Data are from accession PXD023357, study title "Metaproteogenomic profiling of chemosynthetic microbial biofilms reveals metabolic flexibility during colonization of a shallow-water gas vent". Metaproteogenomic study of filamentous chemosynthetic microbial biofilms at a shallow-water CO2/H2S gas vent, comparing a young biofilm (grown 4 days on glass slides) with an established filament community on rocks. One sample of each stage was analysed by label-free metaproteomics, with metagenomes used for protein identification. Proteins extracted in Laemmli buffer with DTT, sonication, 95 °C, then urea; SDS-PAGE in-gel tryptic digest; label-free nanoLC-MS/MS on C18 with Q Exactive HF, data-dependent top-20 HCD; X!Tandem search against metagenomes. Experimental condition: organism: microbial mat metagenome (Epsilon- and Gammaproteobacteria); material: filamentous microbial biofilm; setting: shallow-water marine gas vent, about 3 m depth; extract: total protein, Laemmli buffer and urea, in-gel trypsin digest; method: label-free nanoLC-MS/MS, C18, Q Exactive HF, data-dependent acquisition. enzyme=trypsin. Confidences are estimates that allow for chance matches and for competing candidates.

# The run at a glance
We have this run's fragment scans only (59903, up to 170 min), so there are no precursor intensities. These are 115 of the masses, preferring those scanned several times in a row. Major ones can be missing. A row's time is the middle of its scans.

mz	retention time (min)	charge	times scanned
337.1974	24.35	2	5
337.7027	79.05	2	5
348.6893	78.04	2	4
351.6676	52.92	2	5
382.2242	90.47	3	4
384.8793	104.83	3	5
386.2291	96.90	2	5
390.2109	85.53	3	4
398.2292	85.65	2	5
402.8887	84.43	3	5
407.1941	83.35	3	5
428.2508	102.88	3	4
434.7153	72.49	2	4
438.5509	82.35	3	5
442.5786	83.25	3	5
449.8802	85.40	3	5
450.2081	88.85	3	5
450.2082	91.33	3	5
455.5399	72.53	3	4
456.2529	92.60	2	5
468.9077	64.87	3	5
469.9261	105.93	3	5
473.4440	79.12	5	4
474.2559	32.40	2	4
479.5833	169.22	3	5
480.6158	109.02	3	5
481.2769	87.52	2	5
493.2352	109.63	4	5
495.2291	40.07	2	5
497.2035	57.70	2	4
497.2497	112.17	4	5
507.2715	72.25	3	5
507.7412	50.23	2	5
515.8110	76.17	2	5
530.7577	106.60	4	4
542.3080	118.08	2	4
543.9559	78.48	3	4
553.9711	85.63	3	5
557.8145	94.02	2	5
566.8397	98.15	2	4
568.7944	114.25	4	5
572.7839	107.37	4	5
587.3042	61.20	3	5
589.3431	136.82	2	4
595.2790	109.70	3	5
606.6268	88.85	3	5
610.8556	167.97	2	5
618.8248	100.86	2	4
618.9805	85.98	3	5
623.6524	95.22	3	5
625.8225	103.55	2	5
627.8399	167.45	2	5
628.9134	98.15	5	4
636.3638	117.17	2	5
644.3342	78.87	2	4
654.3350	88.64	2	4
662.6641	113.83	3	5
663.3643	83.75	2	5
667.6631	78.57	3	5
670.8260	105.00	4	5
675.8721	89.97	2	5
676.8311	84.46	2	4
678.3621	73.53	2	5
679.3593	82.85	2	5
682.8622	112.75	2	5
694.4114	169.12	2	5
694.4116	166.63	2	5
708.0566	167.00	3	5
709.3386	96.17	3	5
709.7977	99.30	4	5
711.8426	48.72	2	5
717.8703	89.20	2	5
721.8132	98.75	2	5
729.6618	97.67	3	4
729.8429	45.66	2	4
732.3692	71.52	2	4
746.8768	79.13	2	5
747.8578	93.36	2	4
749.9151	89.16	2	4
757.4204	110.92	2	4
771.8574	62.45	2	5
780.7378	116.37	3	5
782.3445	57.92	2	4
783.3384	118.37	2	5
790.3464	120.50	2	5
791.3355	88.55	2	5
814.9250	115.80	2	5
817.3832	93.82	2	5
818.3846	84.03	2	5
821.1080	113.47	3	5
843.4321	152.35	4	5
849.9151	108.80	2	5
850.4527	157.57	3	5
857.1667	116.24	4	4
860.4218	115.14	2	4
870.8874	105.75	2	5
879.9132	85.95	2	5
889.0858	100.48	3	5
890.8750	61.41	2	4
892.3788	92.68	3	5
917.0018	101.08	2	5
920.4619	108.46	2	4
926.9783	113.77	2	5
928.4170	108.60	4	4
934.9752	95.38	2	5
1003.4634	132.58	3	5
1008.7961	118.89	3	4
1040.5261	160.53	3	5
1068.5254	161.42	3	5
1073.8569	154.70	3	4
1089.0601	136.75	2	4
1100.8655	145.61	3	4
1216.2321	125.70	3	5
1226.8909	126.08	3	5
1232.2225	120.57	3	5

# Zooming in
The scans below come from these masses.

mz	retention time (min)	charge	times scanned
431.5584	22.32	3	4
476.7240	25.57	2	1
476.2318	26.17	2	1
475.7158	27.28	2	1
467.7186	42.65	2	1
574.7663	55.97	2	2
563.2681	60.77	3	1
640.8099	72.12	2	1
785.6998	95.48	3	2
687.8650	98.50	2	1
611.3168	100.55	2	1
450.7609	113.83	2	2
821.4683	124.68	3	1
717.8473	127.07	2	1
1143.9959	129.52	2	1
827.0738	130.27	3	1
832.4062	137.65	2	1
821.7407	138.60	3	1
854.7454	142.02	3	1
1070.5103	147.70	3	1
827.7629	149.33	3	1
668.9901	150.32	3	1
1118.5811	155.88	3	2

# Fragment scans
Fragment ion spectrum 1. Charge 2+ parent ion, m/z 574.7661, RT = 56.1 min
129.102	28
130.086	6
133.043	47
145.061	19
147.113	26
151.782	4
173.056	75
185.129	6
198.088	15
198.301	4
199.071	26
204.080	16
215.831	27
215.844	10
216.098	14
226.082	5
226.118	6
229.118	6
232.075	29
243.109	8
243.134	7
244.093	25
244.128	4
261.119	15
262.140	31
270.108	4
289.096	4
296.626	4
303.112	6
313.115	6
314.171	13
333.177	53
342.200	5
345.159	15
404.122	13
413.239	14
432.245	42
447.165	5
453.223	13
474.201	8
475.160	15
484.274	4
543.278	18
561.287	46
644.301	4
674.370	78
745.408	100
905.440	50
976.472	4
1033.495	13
Proposed sequence: N(deam)GAC(cam)AIEVADK
Confidence in the match: 99%
Runners-up: none
Fragment matches:
129.102	y1-H2O+
130.086	y1-NH3+
133.043	Imm-C(cam)
145.061	a2+
147.113	y1+
173.056	b2+
185.129	internal AI
204.080	internal AC(cam)-CO
216.098	a3+
226.082	b3-H2O+
229.118	internal EV
232.075	internal AC(cam)
243.134	internal IE
244.093	b3+
244.128	y2-H2O+
262.140	y2+
289.096	internal GAC(cam)
303.112	internal AC(cam)A
314.171	internal AIE
333.177	y3+
342.200	internal IEV
345.159	internal C(cam)AI
404.122	b4+
413.239	internal AIEV
432.245	y4+
447.165	a5+
453.223	y8++
474.201	internal C(cam)AIE
475.160	b5+
543.278	y5-H2O+
561.287	y5+
674.370	y6+
745.408	y7+
905.440	y8+
976.472	y9+
1033.495	y10+

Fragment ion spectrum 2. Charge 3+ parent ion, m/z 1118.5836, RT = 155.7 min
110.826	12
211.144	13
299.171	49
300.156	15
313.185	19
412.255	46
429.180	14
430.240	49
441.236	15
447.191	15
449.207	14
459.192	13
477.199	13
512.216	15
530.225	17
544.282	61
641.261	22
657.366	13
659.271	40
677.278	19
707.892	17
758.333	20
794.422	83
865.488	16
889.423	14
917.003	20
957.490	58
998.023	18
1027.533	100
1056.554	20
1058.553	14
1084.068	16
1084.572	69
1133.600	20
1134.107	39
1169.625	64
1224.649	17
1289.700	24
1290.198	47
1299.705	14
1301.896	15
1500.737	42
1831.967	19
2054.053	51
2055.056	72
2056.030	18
Proposed sequence: EAVM(ox)TEVIKAVIPS(fo)ELLSDDIVYHINPTGR
Confidence in the match: 40%
Runners-up: EAVM(ox)TEVIKAVIPSELLS(fo)DDIVYHINPTGR (40%)
These differ only in where the modification sits.
Fragment matches under the best match:
211.144	internal IP
300.156	b3+
429.180	b4-H2O+
430.240	y4+
447.191	b4+
477.199	internal VM(ox)TE
530.225	b5-H2O+
544.282	y5+
657.366	y6+
659.271	b6-H2O+
677.278	b6+
758.333	b7-H2O+
794.422	y7+
889.423	b8+
957.490	y8+
1027.533	y18++
1056.554	y9+
1084.068	y19++
1133.600	y20++
1134.107	y20++ M+1
1169.625	y10+
1224.649	y22-NH3++
1289.700	y23++
1290.198	y23++ M+1
2054.053	y18+
2055.056	y18+ M+1

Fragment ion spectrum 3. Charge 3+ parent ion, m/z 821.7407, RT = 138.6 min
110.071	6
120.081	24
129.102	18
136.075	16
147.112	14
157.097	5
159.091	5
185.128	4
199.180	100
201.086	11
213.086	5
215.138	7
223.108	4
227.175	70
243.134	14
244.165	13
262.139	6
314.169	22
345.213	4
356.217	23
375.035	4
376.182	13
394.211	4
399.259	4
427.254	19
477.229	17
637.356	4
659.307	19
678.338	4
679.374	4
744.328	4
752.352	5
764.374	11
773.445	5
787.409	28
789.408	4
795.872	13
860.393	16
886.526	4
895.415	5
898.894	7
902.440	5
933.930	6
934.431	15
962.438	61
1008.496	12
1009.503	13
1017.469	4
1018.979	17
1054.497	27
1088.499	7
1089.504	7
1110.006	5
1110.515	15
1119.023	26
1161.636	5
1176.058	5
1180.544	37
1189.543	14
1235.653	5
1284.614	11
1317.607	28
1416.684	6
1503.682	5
Proposed sequence: LLEALGFESSVHGDLMSSLTGGDK
Confidence in the match: 99%
Runners-up: none
Fragment matches:
110.071	Imm-H
120.081	Imm-F
129.102	y1-H2O+
147.112	y1+
185.128	internal AL
199.180	a2+
201.086	internal EA
215.138	internal LT
227.175	b2+
243.134	internal LE
262.139	y2+
314.169	internal LEA
356.217	b3+
376.182	y4+
399.259	a4+
427.254	b4+
477.229	y5+
659.307	y13++
752.352	y15++
764.374	y8+
795.872	y16++
860.393	y17++
895.415	y9+
933.930	y18++
962.438	y19++
1008.496	y10+
1009.503	y10+ M+1
1018.979	y20++
1054.497	y21++
1110.006	y22-H2O++
1110.515	y22-NH3++
1119.023	y22++
1180.544	y12+
1317.607	y13+
1416.684	y14+

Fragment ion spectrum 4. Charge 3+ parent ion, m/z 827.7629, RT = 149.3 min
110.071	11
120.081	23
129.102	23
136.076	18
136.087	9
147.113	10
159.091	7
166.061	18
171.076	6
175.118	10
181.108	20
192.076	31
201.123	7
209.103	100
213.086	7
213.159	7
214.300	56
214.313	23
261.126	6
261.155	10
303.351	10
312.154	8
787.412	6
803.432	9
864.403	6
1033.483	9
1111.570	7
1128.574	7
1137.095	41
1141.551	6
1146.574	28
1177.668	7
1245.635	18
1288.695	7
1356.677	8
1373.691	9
Proposed sequence: AHPDVFNTLLQVLDDGRLTDNK
Confidence in the match: 90%
Runners-up: none
Fragment matches:
110.071	Imm-H
120.081	Imm-F
129.102	y1-H2O+
147.113	y1+
181.108	a2+
209.103	b2+
213.086	internal PD
213.159	internal VL
261.155	y2+
312.154	internal PDV
803.432	y7+
864.403	b8-H2O+
1033.483	y9+
1128.574	y10-H2O+
1137.095	y20++
1146.574	y10+
1245.635	y11+
1356.677	y12-NH3+
1373.691	y12+

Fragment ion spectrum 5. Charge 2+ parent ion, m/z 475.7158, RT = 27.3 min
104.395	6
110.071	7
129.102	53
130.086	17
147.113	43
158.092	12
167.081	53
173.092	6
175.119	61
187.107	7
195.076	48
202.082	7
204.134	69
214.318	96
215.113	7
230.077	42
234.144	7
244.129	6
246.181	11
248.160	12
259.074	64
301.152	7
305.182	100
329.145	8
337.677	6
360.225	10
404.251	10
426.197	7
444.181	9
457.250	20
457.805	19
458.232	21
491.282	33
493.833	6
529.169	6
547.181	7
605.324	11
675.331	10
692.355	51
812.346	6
Proposed sequence: (pyro)-QM(ox)SNSVTGK
Confidence in the match: 99%
Runners-up: none
Fragment matches:
129.102	y1-H2O+
130.086	y1-NH3+
147.113	y1+
187.107	y2-NH3+
195.076	b2-CH4SO+
202.082	internal SN
204.134	y2+
259.074	b2+
301.152	internal NSV
305.182	y3+
337.677	y7-H2O++
404.251	y4+
491.282	y5+
529.169	b5-H2O+
547.181	b5+
605.324	y6+
675.331	y7-NH3+
692.355	y7+

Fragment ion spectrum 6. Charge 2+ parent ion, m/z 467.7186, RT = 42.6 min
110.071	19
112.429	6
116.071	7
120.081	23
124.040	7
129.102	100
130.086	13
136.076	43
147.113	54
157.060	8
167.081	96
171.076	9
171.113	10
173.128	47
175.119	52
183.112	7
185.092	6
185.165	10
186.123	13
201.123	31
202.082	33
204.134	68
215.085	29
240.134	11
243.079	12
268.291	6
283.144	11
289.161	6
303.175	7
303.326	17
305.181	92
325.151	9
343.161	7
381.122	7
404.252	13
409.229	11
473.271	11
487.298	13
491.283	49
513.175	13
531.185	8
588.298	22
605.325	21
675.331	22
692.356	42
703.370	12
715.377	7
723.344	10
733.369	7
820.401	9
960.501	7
Compared with scan 5, this peptide measures about 15.99 Da lighter. Shared peaks include scan 5's y1+, y2+, y3+, y4+, y5+, y6+ and y7+. Shifted by that mass: that scan's b2+ to 243.079, b5+ to 531.185.
Proposed sequence: (pyro)-QMSNSVTGK
Confidence in the match: 99%
Runners-up: none
Fragment matches:
129.102	y1-H2O+
130.086	y1-NH3+
147.113	y1+
173.128	internal VT-CO
183.112	internal VT-H2O
186.123	y2-H2O+
201.123	internal VT
202.082	internal SN
204.134	y2+
215.085	a2+
243.079	b2+
305.181	y3+
404.252	y4+
473.271	y5-H2O+
491.283	y5+
513.175	b5-H2O+
531.185	b5+
588.298	y6-NH3+
605.325	y6+
675.331	y7-NH3+
692.356	y7+

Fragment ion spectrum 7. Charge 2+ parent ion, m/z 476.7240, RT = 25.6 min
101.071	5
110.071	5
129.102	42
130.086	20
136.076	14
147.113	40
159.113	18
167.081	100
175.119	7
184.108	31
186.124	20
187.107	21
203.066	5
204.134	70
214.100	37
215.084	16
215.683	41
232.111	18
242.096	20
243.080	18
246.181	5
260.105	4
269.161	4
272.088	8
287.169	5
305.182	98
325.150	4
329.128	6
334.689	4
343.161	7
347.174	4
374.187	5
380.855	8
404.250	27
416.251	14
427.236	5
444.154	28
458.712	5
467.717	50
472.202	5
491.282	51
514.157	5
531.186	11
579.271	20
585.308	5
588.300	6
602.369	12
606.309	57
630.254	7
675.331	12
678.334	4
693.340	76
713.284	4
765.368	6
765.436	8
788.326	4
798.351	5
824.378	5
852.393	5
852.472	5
Compared with scan 6, the neutral mass is about 18.01 Da heavier. Recurring here: that scan's y1+, y2+, y3+, y4+ and y5+.
Proposed sequence: QMSN(deam)SVTGK
Confidence in the match: 99%
Runners-up: none
Fragment matches:
101.071	a1+
129.102	y1-H2O+
130.086	y1-NH3+
147.113	y1+
186.124	y2-H2O+
187.107	y2-NH3+
203.066	internal SN(deam)
204.134	y2+
232.111	a2+
242.096	b2-H2O+
243.080	b2-NH3+
260.105	b2+
287.169	y3-H2O+
305.182	y3+
329.128	b3-H2O+
347.174	y7++
404.250	y4+
444.154	b4-H2O+
467.717	parent-H2O++
491.282	y5+
531.186	b5-H2O+
588.300	y6-H2O+
606.309	y6+
630.254	b6-H2O+
675.331	y7-H2O+
693.340	y7+
788.326	b8-H2O+
824.378	y8+

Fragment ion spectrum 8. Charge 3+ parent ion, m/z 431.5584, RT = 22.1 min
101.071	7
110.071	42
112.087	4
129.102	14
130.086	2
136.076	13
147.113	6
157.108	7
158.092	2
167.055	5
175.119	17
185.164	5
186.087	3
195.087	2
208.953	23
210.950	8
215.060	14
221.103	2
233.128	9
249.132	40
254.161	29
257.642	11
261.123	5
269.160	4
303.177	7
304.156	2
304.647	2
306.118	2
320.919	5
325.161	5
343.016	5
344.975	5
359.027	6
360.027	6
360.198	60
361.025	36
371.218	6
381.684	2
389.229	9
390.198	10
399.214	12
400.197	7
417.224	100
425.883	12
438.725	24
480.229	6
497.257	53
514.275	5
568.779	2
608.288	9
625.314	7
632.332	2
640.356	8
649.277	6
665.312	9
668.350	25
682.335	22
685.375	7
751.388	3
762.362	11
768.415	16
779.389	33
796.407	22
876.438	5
Proposed sequence: RPYPPGQHGQR
Confidence in the match: 99%
Runners-up: none
Fragment matches:
101.071	Imm-Q
110.071	Imm-H
112.087	Imm-R-NH3
136.076	Imm-Y
157.108	y1-H2O+
158.092	y1-NH3+
175.119	y1+
186.087	internal GQ
195.087	internal HG
233.128	internal PY-CO
249.132	y4++
254.161	b2+
257.642	b4++
261.123	internal PY
303.177	y2+
304.647	y5-NH3++
360.198	y3+
381.684	y7-NH3++
389.229	a3+
390.198	y7++
399.214	b3-H2O+
400.197	b3-NH3+
417.224	b3+
425.883	parent-NH3+++
438.725	y8++
480.229	y4-NH3+
497.257	y4+
514.275	b4+
568.779	y10++
608.288	y5-NH3+
625.314	y5+
640.356	a6+
665.312	y6-NH3+
668.350	b6+
682.335	y6+
762.362	y7-NH3+
768.415	a7+
779.389	y7+
796.407	b7+
876.438	y8+

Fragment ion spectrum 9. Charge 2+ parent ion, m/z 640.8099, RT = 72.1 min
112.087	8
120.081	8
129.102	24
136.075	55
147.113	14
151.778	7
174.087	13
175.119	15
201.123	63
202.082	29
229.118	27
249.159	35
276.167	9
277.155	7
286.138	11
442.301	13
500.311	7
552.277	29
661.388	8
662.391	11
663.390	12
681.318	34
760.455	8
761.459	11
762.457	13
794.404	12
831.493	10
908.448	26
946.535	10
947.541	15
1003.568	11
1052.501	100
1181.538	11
Proposed sequence: VEGSNLEETFR
Confidence in the match: 99%
Runners-up: none
Fragment matches:
112.087	Imm-R-NH3
120.081	Imm-F
174.087	internal SN-CO
175.119	y1+
201.123	a2+
202.082	internal SN
229.118	b2+
286.138	b3+
552.277	y4+
681.318	y5+
794.404	y6+
908.448	y7+
1052.501	y9+
1181.538	y10+

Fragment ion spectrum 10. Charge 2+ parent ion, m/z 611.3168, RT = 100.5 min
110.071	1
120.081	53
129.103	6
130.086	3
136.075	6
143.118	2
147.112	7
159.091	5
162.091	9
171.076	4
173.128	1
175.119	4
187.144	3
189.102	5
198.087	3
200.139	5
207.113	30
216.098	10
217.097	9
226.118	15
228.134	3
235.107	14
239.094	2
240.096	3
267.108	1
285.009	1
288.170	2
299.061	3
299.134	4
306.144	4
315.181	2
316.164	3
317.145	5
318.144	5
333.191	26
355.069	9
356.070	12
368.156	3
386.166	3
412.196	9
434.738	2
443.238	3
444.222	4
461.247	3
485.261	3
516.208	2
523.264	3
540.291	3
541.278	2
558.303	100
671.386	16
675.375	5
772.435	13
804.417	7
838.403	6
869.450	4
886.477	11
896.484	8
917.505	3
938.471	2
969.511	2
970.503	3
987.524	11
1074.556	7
Proposed sequence: FSTNTLPQWK
Confidence in the match: 99%
Runners-up: none
Fragment matches:
120.081	Imm-F
129.103	y1-H2O+
130.086	y1-NH3+
147.112	y1+
159.091	Imm-W
198.087	internal TN-H2O
207.113	a2+
216.098	internal TN
217.097	b2-H2O+
226.118	internal PQ
235.107	b2+
299.134	internal TNT-H2O
315.181	y2-H2O+
316.164	y2-NH3+
317.145	internal TNT
318.144	b3-H2O+
333.191	y2+
412.196	internal PQW
434.738	y7-H2O++
443.238	y3-H2O+
444.222	y3-NH3+
461.247	y3+
485.261	y8-H2O++
540.291	y4-H2O+
541.278	y4-NH3+
558.303	y4+
671.386	y5+
772.435	y6+
869.450	y7-NH3+
886.477	y7+
969.511	y8-H2O+
970.503	y8-NH3+
987.524	y8+
1074.556	y9+

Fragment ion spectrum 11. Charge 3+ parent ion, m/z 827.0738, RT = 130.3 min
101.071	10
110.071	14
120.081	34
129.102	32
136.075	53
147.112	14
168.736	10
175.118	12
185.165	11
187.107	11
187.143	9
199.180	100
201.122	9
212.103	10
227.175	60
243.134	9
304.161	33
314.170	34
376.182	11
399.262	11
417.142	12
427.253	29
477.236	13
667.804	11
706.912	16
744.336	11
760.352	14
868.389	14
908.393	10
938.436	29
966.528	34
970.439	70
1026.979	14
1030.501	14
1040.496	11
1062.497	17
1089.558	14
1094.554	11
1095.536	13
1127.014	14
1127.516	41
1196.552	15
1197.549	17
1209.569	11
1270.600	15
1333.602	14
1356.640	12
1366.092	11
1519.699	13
Against scan 3, this peptide measures about 16.00 Da heavier. The peaks in common include that scan's b2+, b4+, y1+ and y4+. Shifted by that mass, divided by the ion's charge: scan 3's y12+ to 1196.552, y13+ to 1333.602, y15++ to 760.352, y17++ to 868.389, y19++ to 970.439.
Proposed sequence: LLEALGFESSVHGDLM(ox)SSLTGGDK
Confidence in the match: 90%
Runners-up: none
Fragment matches:
110.071	Imm-H
120.081	Imm-F
129.102	y1-H2O+
147.112	y1+
187.107	internal SV
199.180	a2+
201.122	internal SL
227.175	b2+
243.134	internal LE
314.170	internal LEA
376.182	y4+
399.262	a4+
427.253	b4+
760.352	y15++
868.389	y17++
938.436	y19-CH4SO++
970.439	y19++
1026.979	y20++
1030.501	y21-CH4SO++
1062.497	y21++
1127.014	y22++
1196.552	y12+
1197.549	y12+ M+1
1333.602	y13+
1519.699	y15+

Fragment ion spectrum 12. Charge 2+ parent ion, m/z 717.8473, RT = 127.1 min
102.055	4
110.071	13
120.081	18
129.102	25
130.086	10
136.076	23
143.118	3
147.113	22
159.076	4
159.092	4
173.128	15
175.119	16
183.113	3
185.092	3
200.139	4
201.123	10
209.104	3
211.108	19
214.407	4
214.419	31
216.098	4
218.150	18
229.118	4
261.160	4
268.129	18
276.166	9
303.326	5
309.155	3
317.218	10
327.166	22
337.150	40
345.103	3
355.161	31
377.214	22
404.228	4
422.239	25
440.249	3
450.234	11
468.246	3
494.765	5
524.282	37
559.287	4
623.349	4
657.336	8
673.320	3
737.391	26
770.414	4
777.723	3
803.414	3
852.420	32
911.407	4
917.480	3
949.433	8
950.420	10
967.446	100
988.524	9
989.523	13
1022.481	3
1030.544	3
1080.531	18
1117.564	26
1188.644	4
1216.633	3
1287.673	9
Proposed sequence: LN(-nh3)GSIDDNVFTTR
Confidence in the match: 75%
Runners-up: none
Fragment matches:
120.081	Imm-F
173.128	internal SI-CO
175.119	y1+
183.113	a2+
201.123	internal SI
211.108	b2+
229.118	internal ID
268.129	b3+
276.166	y2+
327.166	a4+
337.150	b4-H2O+
345.103	internal DDN
355.161	b4+
377.214	y3+
440.249	a5+
450.234	b5-H2O+
468.246	b5+
524.282	y4+
623.349	y5+
737.391	y6+
852.420	y7+
911.407	b9+
949.433	y8-H2O+
950.420	y8-NH3+
967.446	y8+
1080.531	y9+

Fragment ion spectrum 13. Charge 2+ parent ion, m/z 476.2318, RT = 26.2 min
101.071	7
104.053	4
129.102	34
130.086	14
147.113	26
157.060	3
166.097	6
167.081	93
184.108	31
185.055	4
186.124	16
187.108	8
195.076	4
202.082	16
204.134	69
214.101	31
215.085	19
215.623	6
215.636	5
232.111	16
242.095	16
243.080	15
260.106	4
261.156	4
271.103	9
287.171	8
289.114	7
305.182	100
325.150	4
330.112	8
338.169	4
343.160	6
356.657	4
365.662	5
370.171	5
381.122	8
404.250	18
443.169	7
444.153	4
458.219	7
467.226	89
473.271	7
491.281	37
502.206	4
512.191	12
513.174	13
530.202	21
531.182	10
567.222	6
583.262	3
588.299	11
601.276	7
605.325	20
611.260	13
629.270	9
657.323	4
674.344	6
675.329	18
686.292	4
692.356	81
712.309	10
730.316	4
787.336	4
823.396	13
Relative to scan 7, this peptide measures about 0.98 Da lighter. Recurring here: scan 7's b2+, y1+, y2+, y3+, y4+ and y5+. Shifted by that mass: that scan's y6+ to 605.325, y7+ to 692.356, y8+ to 823.396.
Proposed sequence: QMSNSVTGK
Confidence in the match: 99%
Runners-up: none
Fragment matches:
101.071	a1+
104.053	Imm-M
129.102	y1-H2O+
130.086	y1-NH3+
147.113	y1+
186.124	y2-H2O+
187.108	y2-NH3+
202.082	internal SN
204.134	y2+
232.111	a2+
242.095	b2-H2O+
243.080	b2-NH3+
260.106	b2+
271.103	internal SNS-H2O
287.171	y3-H2O+
289.114	internal SNS
305.182	y3+
330.112	b3-NH3+
338.169	y7-NH3++
404.250	y4+
443.169	b4-H2O+
444.153	b4-NH3+
467.226	parent-H2O++
473.271	y5-H2O+
491.281	y5+
530.202	b5-H2O+
531.182	b5-NH3+
588.299	y6-NH3+
605.325	y6+
629.270	b6-H2O+
674.344	y7-H2O+
675.329	y7-NH3+
692.356	y7+
730.316	b7-H2O+
787.336	b8-H2O+
823.396	y8+

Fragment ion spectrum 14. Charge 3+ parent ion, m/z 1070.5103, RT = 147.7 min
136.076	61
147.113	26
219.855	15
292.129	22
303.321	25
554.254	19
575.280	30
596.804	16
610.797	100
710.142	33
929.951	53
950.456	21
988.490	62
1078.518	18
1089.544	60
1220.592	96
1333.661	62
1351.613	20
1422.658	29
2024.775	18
Proposed sequence: INVDEHEIQAALYYQAMMTGQDAEELVK
Confidence in the match: 90%
Runners-up: none
Fragment matches:
136.076	Imm-Y
147.113	y1+
292.129	internal YQ
575.280	b10++
610.797	b11++
929.951	b16++
950.456	b8+
988.490	y9+
1078.518	b9+
1089.544	y10+
1220.592	b11+
1333.661	b12+
1351.613	y12+
1422.658	y13+

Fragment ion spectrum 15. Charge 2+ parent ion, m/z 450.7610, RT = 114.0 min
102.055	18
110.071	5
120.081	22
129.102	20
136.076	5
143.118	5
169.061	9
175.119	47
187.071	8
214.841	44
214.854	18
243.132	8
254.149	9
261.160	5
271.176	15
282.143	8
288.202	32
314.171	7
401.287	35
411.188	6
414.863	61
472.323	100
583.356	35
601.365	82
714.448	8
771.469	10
Proposed sequence: EGLEALLR
Confidence in the match: 98%
Runners-up: none
Fragment matches:
102.055	a1+
169.061	b2-H2O+
175.119	y1+
187.071	b2+
243.132	internal LE
271.176	y2-NH3+
282.143	b3-H2O+
288.202	y2+
314.171	internal LEA
401.287	y3+
411.188	b4-H2O+
472.323	y4+
583.356	y5-H2O+
601.365	y5+
714.448	y6+
771.469	y7+

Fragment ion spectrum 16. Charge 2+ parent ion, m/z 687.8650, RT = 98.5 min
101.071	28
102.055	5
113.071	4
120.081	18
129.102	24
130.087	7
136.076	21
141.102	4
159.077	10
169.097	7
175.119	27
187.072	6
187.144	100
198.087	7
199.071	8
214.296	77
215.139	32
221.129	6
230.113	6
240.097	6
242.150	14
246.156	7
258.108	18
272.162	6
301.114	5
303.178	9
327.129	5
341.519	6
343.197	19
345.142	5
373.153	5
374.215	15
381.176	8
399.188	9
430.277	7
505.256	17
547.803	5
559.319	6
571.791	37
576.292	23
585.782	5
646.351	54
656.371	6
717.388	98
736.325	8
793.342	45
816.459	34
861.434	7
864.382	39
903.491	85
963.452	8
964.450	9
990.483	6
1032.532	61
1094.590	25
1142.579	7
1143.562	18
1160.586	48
Proposed sequence: TIQESVASELAAR
Confidence in the match: 99%
Runners-up: none
Fragment matches:
101.071	Imm-Q
102.055	Imm-E
159.077	internal AS
175.119	y1+
187.144	a2+
215.139	b2+
230.113	internal QE-CO
240.097	internal QE-H2O
242.150	internal IQ
246.156	y2+
258.108	internal QE
327.129	internal QES-H2O
343.197	b3+
345.142	internal QES
430.277	y4+
559.319	y5+
571.791	y11-H2O++
646.351	y6+
717.388	y7+
816.459	y8+
903.491	y9+
1032.532	y10+
1142.579	y11-H2O+
1143.562	y11-NH3+
1160.586	y11+
Probable second peptide in the scan: GENEFGVM(ox)SEVAGC(cam)AMAGAR [z=3] - b2+ 187.072, b3+ 301.114, y3+ 303.178, y4+ 374.215, y5+ 505.256, y6+ 576.292, y7+ 736.325, y8+ 793.342, y9+ 864.382, y10+ 963.452

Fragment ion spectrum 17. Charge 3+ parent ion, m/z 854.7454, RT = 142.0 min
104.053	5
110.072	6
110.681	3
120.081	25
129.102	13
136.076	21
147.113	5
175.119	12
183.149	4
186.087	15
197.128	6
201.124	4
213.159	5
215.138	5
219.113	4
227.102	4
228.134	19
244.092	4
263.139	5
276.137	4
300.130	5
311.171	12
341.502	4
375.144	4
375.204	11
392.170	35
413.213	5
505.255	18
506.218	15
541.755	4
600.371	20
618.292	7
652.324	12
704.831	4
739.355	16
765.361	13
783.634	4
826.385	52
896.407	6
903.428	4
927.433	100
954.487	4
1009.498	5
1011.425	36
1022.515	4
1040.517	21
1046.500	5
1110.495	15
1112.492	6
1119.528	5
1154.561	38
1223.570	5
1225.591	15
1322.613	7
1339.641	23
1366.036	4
Proposed sequence: MKSE(me)QFMDVINANLTSSFIGC(cam)R
Confidence in the match: 55%
Runners-up: MK(me)SEQFMDVINANLTSSFIGC(cam)R (30%)
These differ only in where the modification sits.
Fragment matches under the best match:
104.053	Imm-M
120.081	Imm-F
175.119	y1+
186.087	internal NA
197.128	internal LT-H2O
213.159	internal VI
215.138	internal LT
228.134	internal IN
300.130	internal NAN
375.144	y3-NH3+
392.170	y3+
413.213	internal INAN
505.255	y4+
506.218	b8++
618.292	b5+
652.324	y5+
704.831	b12++
739.355	y6+
765.361	b6+
826.385	y7+
896.407	b7+
903.428	b16-H2O++
927.433	y8+
1011.425	b8+
1022.515	y9-H2O+
1040.517	y9+
1110.495	b9+
1154.561	y10+
1223.570	b10+
1225.591	y11+
1322.613	y12-NH3+
1339.641	y12+

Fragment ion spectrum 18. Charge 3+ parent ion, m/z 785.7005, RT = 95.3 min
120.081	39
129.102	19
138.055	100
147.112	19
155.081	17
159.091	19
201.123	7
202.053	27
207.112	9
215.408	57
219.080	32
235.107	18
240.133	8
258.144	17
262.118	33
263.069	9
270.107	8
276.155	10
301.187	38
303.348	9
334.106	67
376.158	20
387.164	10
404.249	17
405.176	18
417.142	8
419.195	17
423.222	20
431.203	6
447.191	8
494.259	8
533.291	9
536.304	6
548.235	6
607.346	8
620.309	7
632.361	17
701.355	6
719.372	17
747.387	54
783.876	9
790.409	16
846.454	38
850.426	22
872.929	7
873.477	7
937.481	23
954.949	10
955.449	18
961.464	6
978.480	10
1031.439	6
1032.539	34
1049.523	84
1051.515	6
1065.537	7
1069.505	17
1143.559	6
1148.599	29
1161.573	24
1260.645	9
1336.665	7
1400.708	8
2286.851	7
Proposed sequence: AM(ox)ELTN(deam)QTGMVEWVDVEKEK isolated at M+1
Confidence in the match: 70%
Runners-up: AM(ox)ELTNQ(deam)TGMVEWVDVEKEK isolated at M+1 (20%)
Fragment matches under the best match:
129.102	y1-H2O+
147.112	y1+
155.081	b2-CH4SO+
159.091	Imm-W
219.080	b2+
258.144	y2-H2O+
276.155	y2+
404.249	y3+
533.291	y4+
632.361	y5+
747.387	y6+
846.454	y7+
1032.539	y8+
1143.559	y9-H2O+
1161.573	y9+
1260.645	y10+

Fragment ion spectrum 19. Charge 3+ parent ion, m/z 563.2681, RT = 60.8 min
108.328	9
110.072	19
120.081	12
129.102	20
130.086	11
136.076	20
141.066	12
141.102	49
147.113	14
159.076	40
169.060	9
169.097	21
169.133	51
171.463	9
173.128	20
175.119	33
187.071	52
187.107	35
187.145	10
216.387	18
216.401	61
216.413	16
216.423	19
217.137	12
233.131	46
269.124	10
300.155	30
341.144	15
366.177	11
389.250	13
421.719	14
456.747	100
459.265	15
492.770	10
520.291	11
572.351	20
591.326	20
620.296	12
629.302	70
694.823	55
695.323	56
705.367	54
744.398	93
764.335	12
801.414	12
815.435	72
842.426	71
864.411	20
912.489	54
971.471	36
Proposed sequence: GEIMGGTAEHNAMITR
Confidence in the match: 99%
Runners-up: none
Fragment matches:
110.072	Imm-H
159.076	a2+
169.060	b2-H2O+
175.119	y1+
187.071	b2+
300.155	b3+
389.250	y3+
421.719	y7++
520.291	y4+
591.326	y5+
620.296	y12-H2O++
629.302	y12++
694.823	y13++
695.323	y13++ M+1
705.367	y6+
842.426	y7+
971.471	y8+
Probable second peptide in the scan: DVPAGDIGVGAR [z=2] - y5+ 459.265, y6+ 572.351, y8+ 744.398, y9+ 815.435, y10+ 912.489

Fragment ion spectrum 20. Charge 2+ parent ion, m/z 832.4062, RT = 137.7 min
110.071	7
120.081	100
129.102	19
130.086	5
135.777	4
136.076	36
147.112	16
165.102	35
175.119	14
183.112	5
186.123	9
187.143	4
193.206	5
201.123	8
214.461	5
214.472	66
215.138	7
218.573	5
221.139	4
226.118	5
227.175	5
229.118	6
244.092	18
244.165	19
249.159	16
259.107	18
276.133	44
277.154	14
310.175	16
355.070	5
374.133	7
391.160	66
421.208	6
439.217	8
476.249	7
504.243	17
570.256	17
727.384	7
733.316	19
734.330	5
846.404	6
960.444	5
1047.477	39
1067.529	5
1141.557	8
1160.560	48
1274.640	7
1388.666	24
Proposed sequence: FQDIISNLYMEYK
Confidence in the match: 99%
Runners-up: none
Fragment matches:
120.081	Imm-F
129.102	y1-H2O+
130.086	y1-NH3+
136.076	Imm-Y
147.112	y1+
183.112	internal IS-H2O
201.123	internal IS
227.175	internal II
229.118	internal DI
244.092	internal QD
249.159	internal LY-CO
259.107	b2-NH3+
276.133	b2+
277.154	internal LY
310.175	y2+
374.133	b3-NH3+
391.160	b3+
421.208	y3-H2O+
439.217	y3+
476.249	a4+
504.243	b4+
570.256	y4+
733.316	y5+
846.404	y6+
960.444	y7+
1047.477	y8+
1160.560	y9+
1388.666	y11+

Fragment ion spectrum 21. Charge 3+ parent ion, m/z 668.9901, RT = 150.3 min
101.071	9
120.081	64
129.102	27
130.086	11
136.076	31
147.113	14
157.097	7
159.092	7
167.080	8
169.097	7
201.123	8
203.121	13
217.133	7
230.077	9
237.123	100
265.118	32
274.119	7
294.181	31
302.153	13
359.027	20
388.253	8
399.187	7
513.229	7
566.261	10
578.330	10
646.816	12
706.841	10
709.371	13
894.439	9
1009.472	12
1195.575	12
Proposed sequence: TYMGIFPSVDNAMNAVFK
Confidence in the match: 99%
Runners-up: none
Fragment matches:
120.081	Imm-F
129.102	y1-H2O+
130.086	y1-NH3+
136.076	Imm-Y
147.113	y1+
230.077	internal DN
237.123	a2+
265.118	b2+
294.181	y2+
302.153	internal MGI
399.187	internal PSVD
513.229	internal PSVDN
566.261	b5+
578.330	y5+
646.816	y12++
709.371	y6+
894.439	y8+
1009.472	y9+
1195.575	y11+

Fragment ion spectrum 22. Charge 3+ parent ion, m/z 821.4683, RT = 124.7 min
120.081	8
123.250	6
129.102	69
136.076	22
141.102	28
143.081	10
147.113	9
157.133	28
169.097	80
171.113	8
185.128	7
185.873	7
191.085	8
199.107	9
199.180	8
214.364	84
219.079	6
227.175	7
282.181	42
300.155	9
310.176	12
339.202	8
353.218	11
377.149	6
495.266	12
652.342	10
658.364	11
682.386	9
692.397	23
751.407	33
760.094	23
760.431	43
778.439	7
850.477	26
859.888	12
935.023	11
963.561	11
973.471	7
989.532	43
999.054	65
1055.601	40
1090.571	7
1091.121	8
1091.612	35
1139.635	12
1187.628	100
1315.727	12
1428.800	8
Proposed sequence: IAPALGAGNAVVLKPTPEAPLTAYK
Confidence in the match: 99%
Runners-up: none
Fragment matches:
129.102	y1-H2O+
136.076	Imm-Y
141.102	internal AP-CO
147.113	y1+
157.133	a2+
169.097	internal AP
171.113	internal LG
185.128	b2+
199.107	internal PT
282.181	b3+
310.176	y2+
339.202	internal PALG
353.218	b4+
495.266	y9++
658.364	y12++
692.397	y6+
760.094	y23+++
760.431	y23+++ M+1
850.477	b18++
935.023	y18++
989.532	y9+
999.054	y20++
1055.601	y21++
1090.571	y10+
1091.121	y22++
1139.635	y23++
1187.628	y11+
1315.727	y12+
1428.800	y13+

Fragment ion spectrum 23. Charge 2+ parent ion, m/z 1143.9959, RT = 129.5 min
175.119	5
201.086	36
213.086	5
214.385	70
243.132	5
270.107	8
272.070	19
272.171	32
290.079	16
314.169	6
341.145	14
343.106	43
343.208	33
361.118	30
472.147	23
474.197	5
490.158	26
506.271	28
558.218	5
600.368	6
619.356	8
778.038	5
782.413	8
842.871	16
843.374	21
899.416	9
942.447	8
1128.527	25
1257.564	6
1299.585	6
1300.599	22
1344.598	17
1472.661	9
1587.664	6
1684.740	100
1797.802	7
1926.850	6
Proposed sequence: unknown

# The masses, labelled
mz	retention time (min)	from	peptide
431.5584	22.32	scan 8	RPYPPGQHGQR
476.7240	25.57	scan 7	QMSN(deam)SVTGK
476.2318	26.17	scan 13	QMSNSVTGK
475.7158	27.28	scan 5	(pyro)-QM(ox)SNSVTGK
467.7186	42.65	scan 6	(pyro)-QMSNSVTGK
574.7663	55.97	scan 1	N(deam)GAC(cam)AIEVADK
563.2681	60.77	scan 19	GEIMGGTAEHNAMITR
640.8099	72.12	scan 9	VEGSNLEETFR
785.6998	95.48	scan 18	AM(ox)ELTN(deam)QTGMVEWVDVEKEK isolated at M+1 (uncertain)
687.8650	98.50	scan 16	TIQESVASELAAR
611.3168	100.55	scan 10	FSTNTLPQWK
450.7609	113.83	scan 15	EGLEALLR
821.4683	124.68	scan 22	IAPALGAGNAVVLKPTPEAPLTAYK
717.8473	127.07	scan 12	LN(-nh3)GSIDDNVFTTR (uncertain)
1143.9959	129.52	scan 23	unknown
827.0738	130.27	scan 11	LLEALGFESSVHGDLM(ox)SSLTGGDK
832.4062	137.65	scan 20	FQDIISNLYMEYK
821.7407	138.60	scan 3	LLEALGFESSVHGDLMSSLTGGDK
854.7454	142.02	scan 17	MKSE(me)QFMDVINANLTSSFIGC(cam)R (site uncertain)
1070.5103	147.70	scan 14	INVDEHEIQAALYYQAMMTGQDAEELVK
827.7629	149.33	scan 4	AHPDVFNTLLQVLDDGRLTDNK
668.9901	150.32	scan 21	TYMGIFPSVDNAMNAVFK
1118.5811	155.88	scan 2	EAVM(ox)TEVIKAVIPS(fo)ELLSDDIVYHINPTGR (only a guess)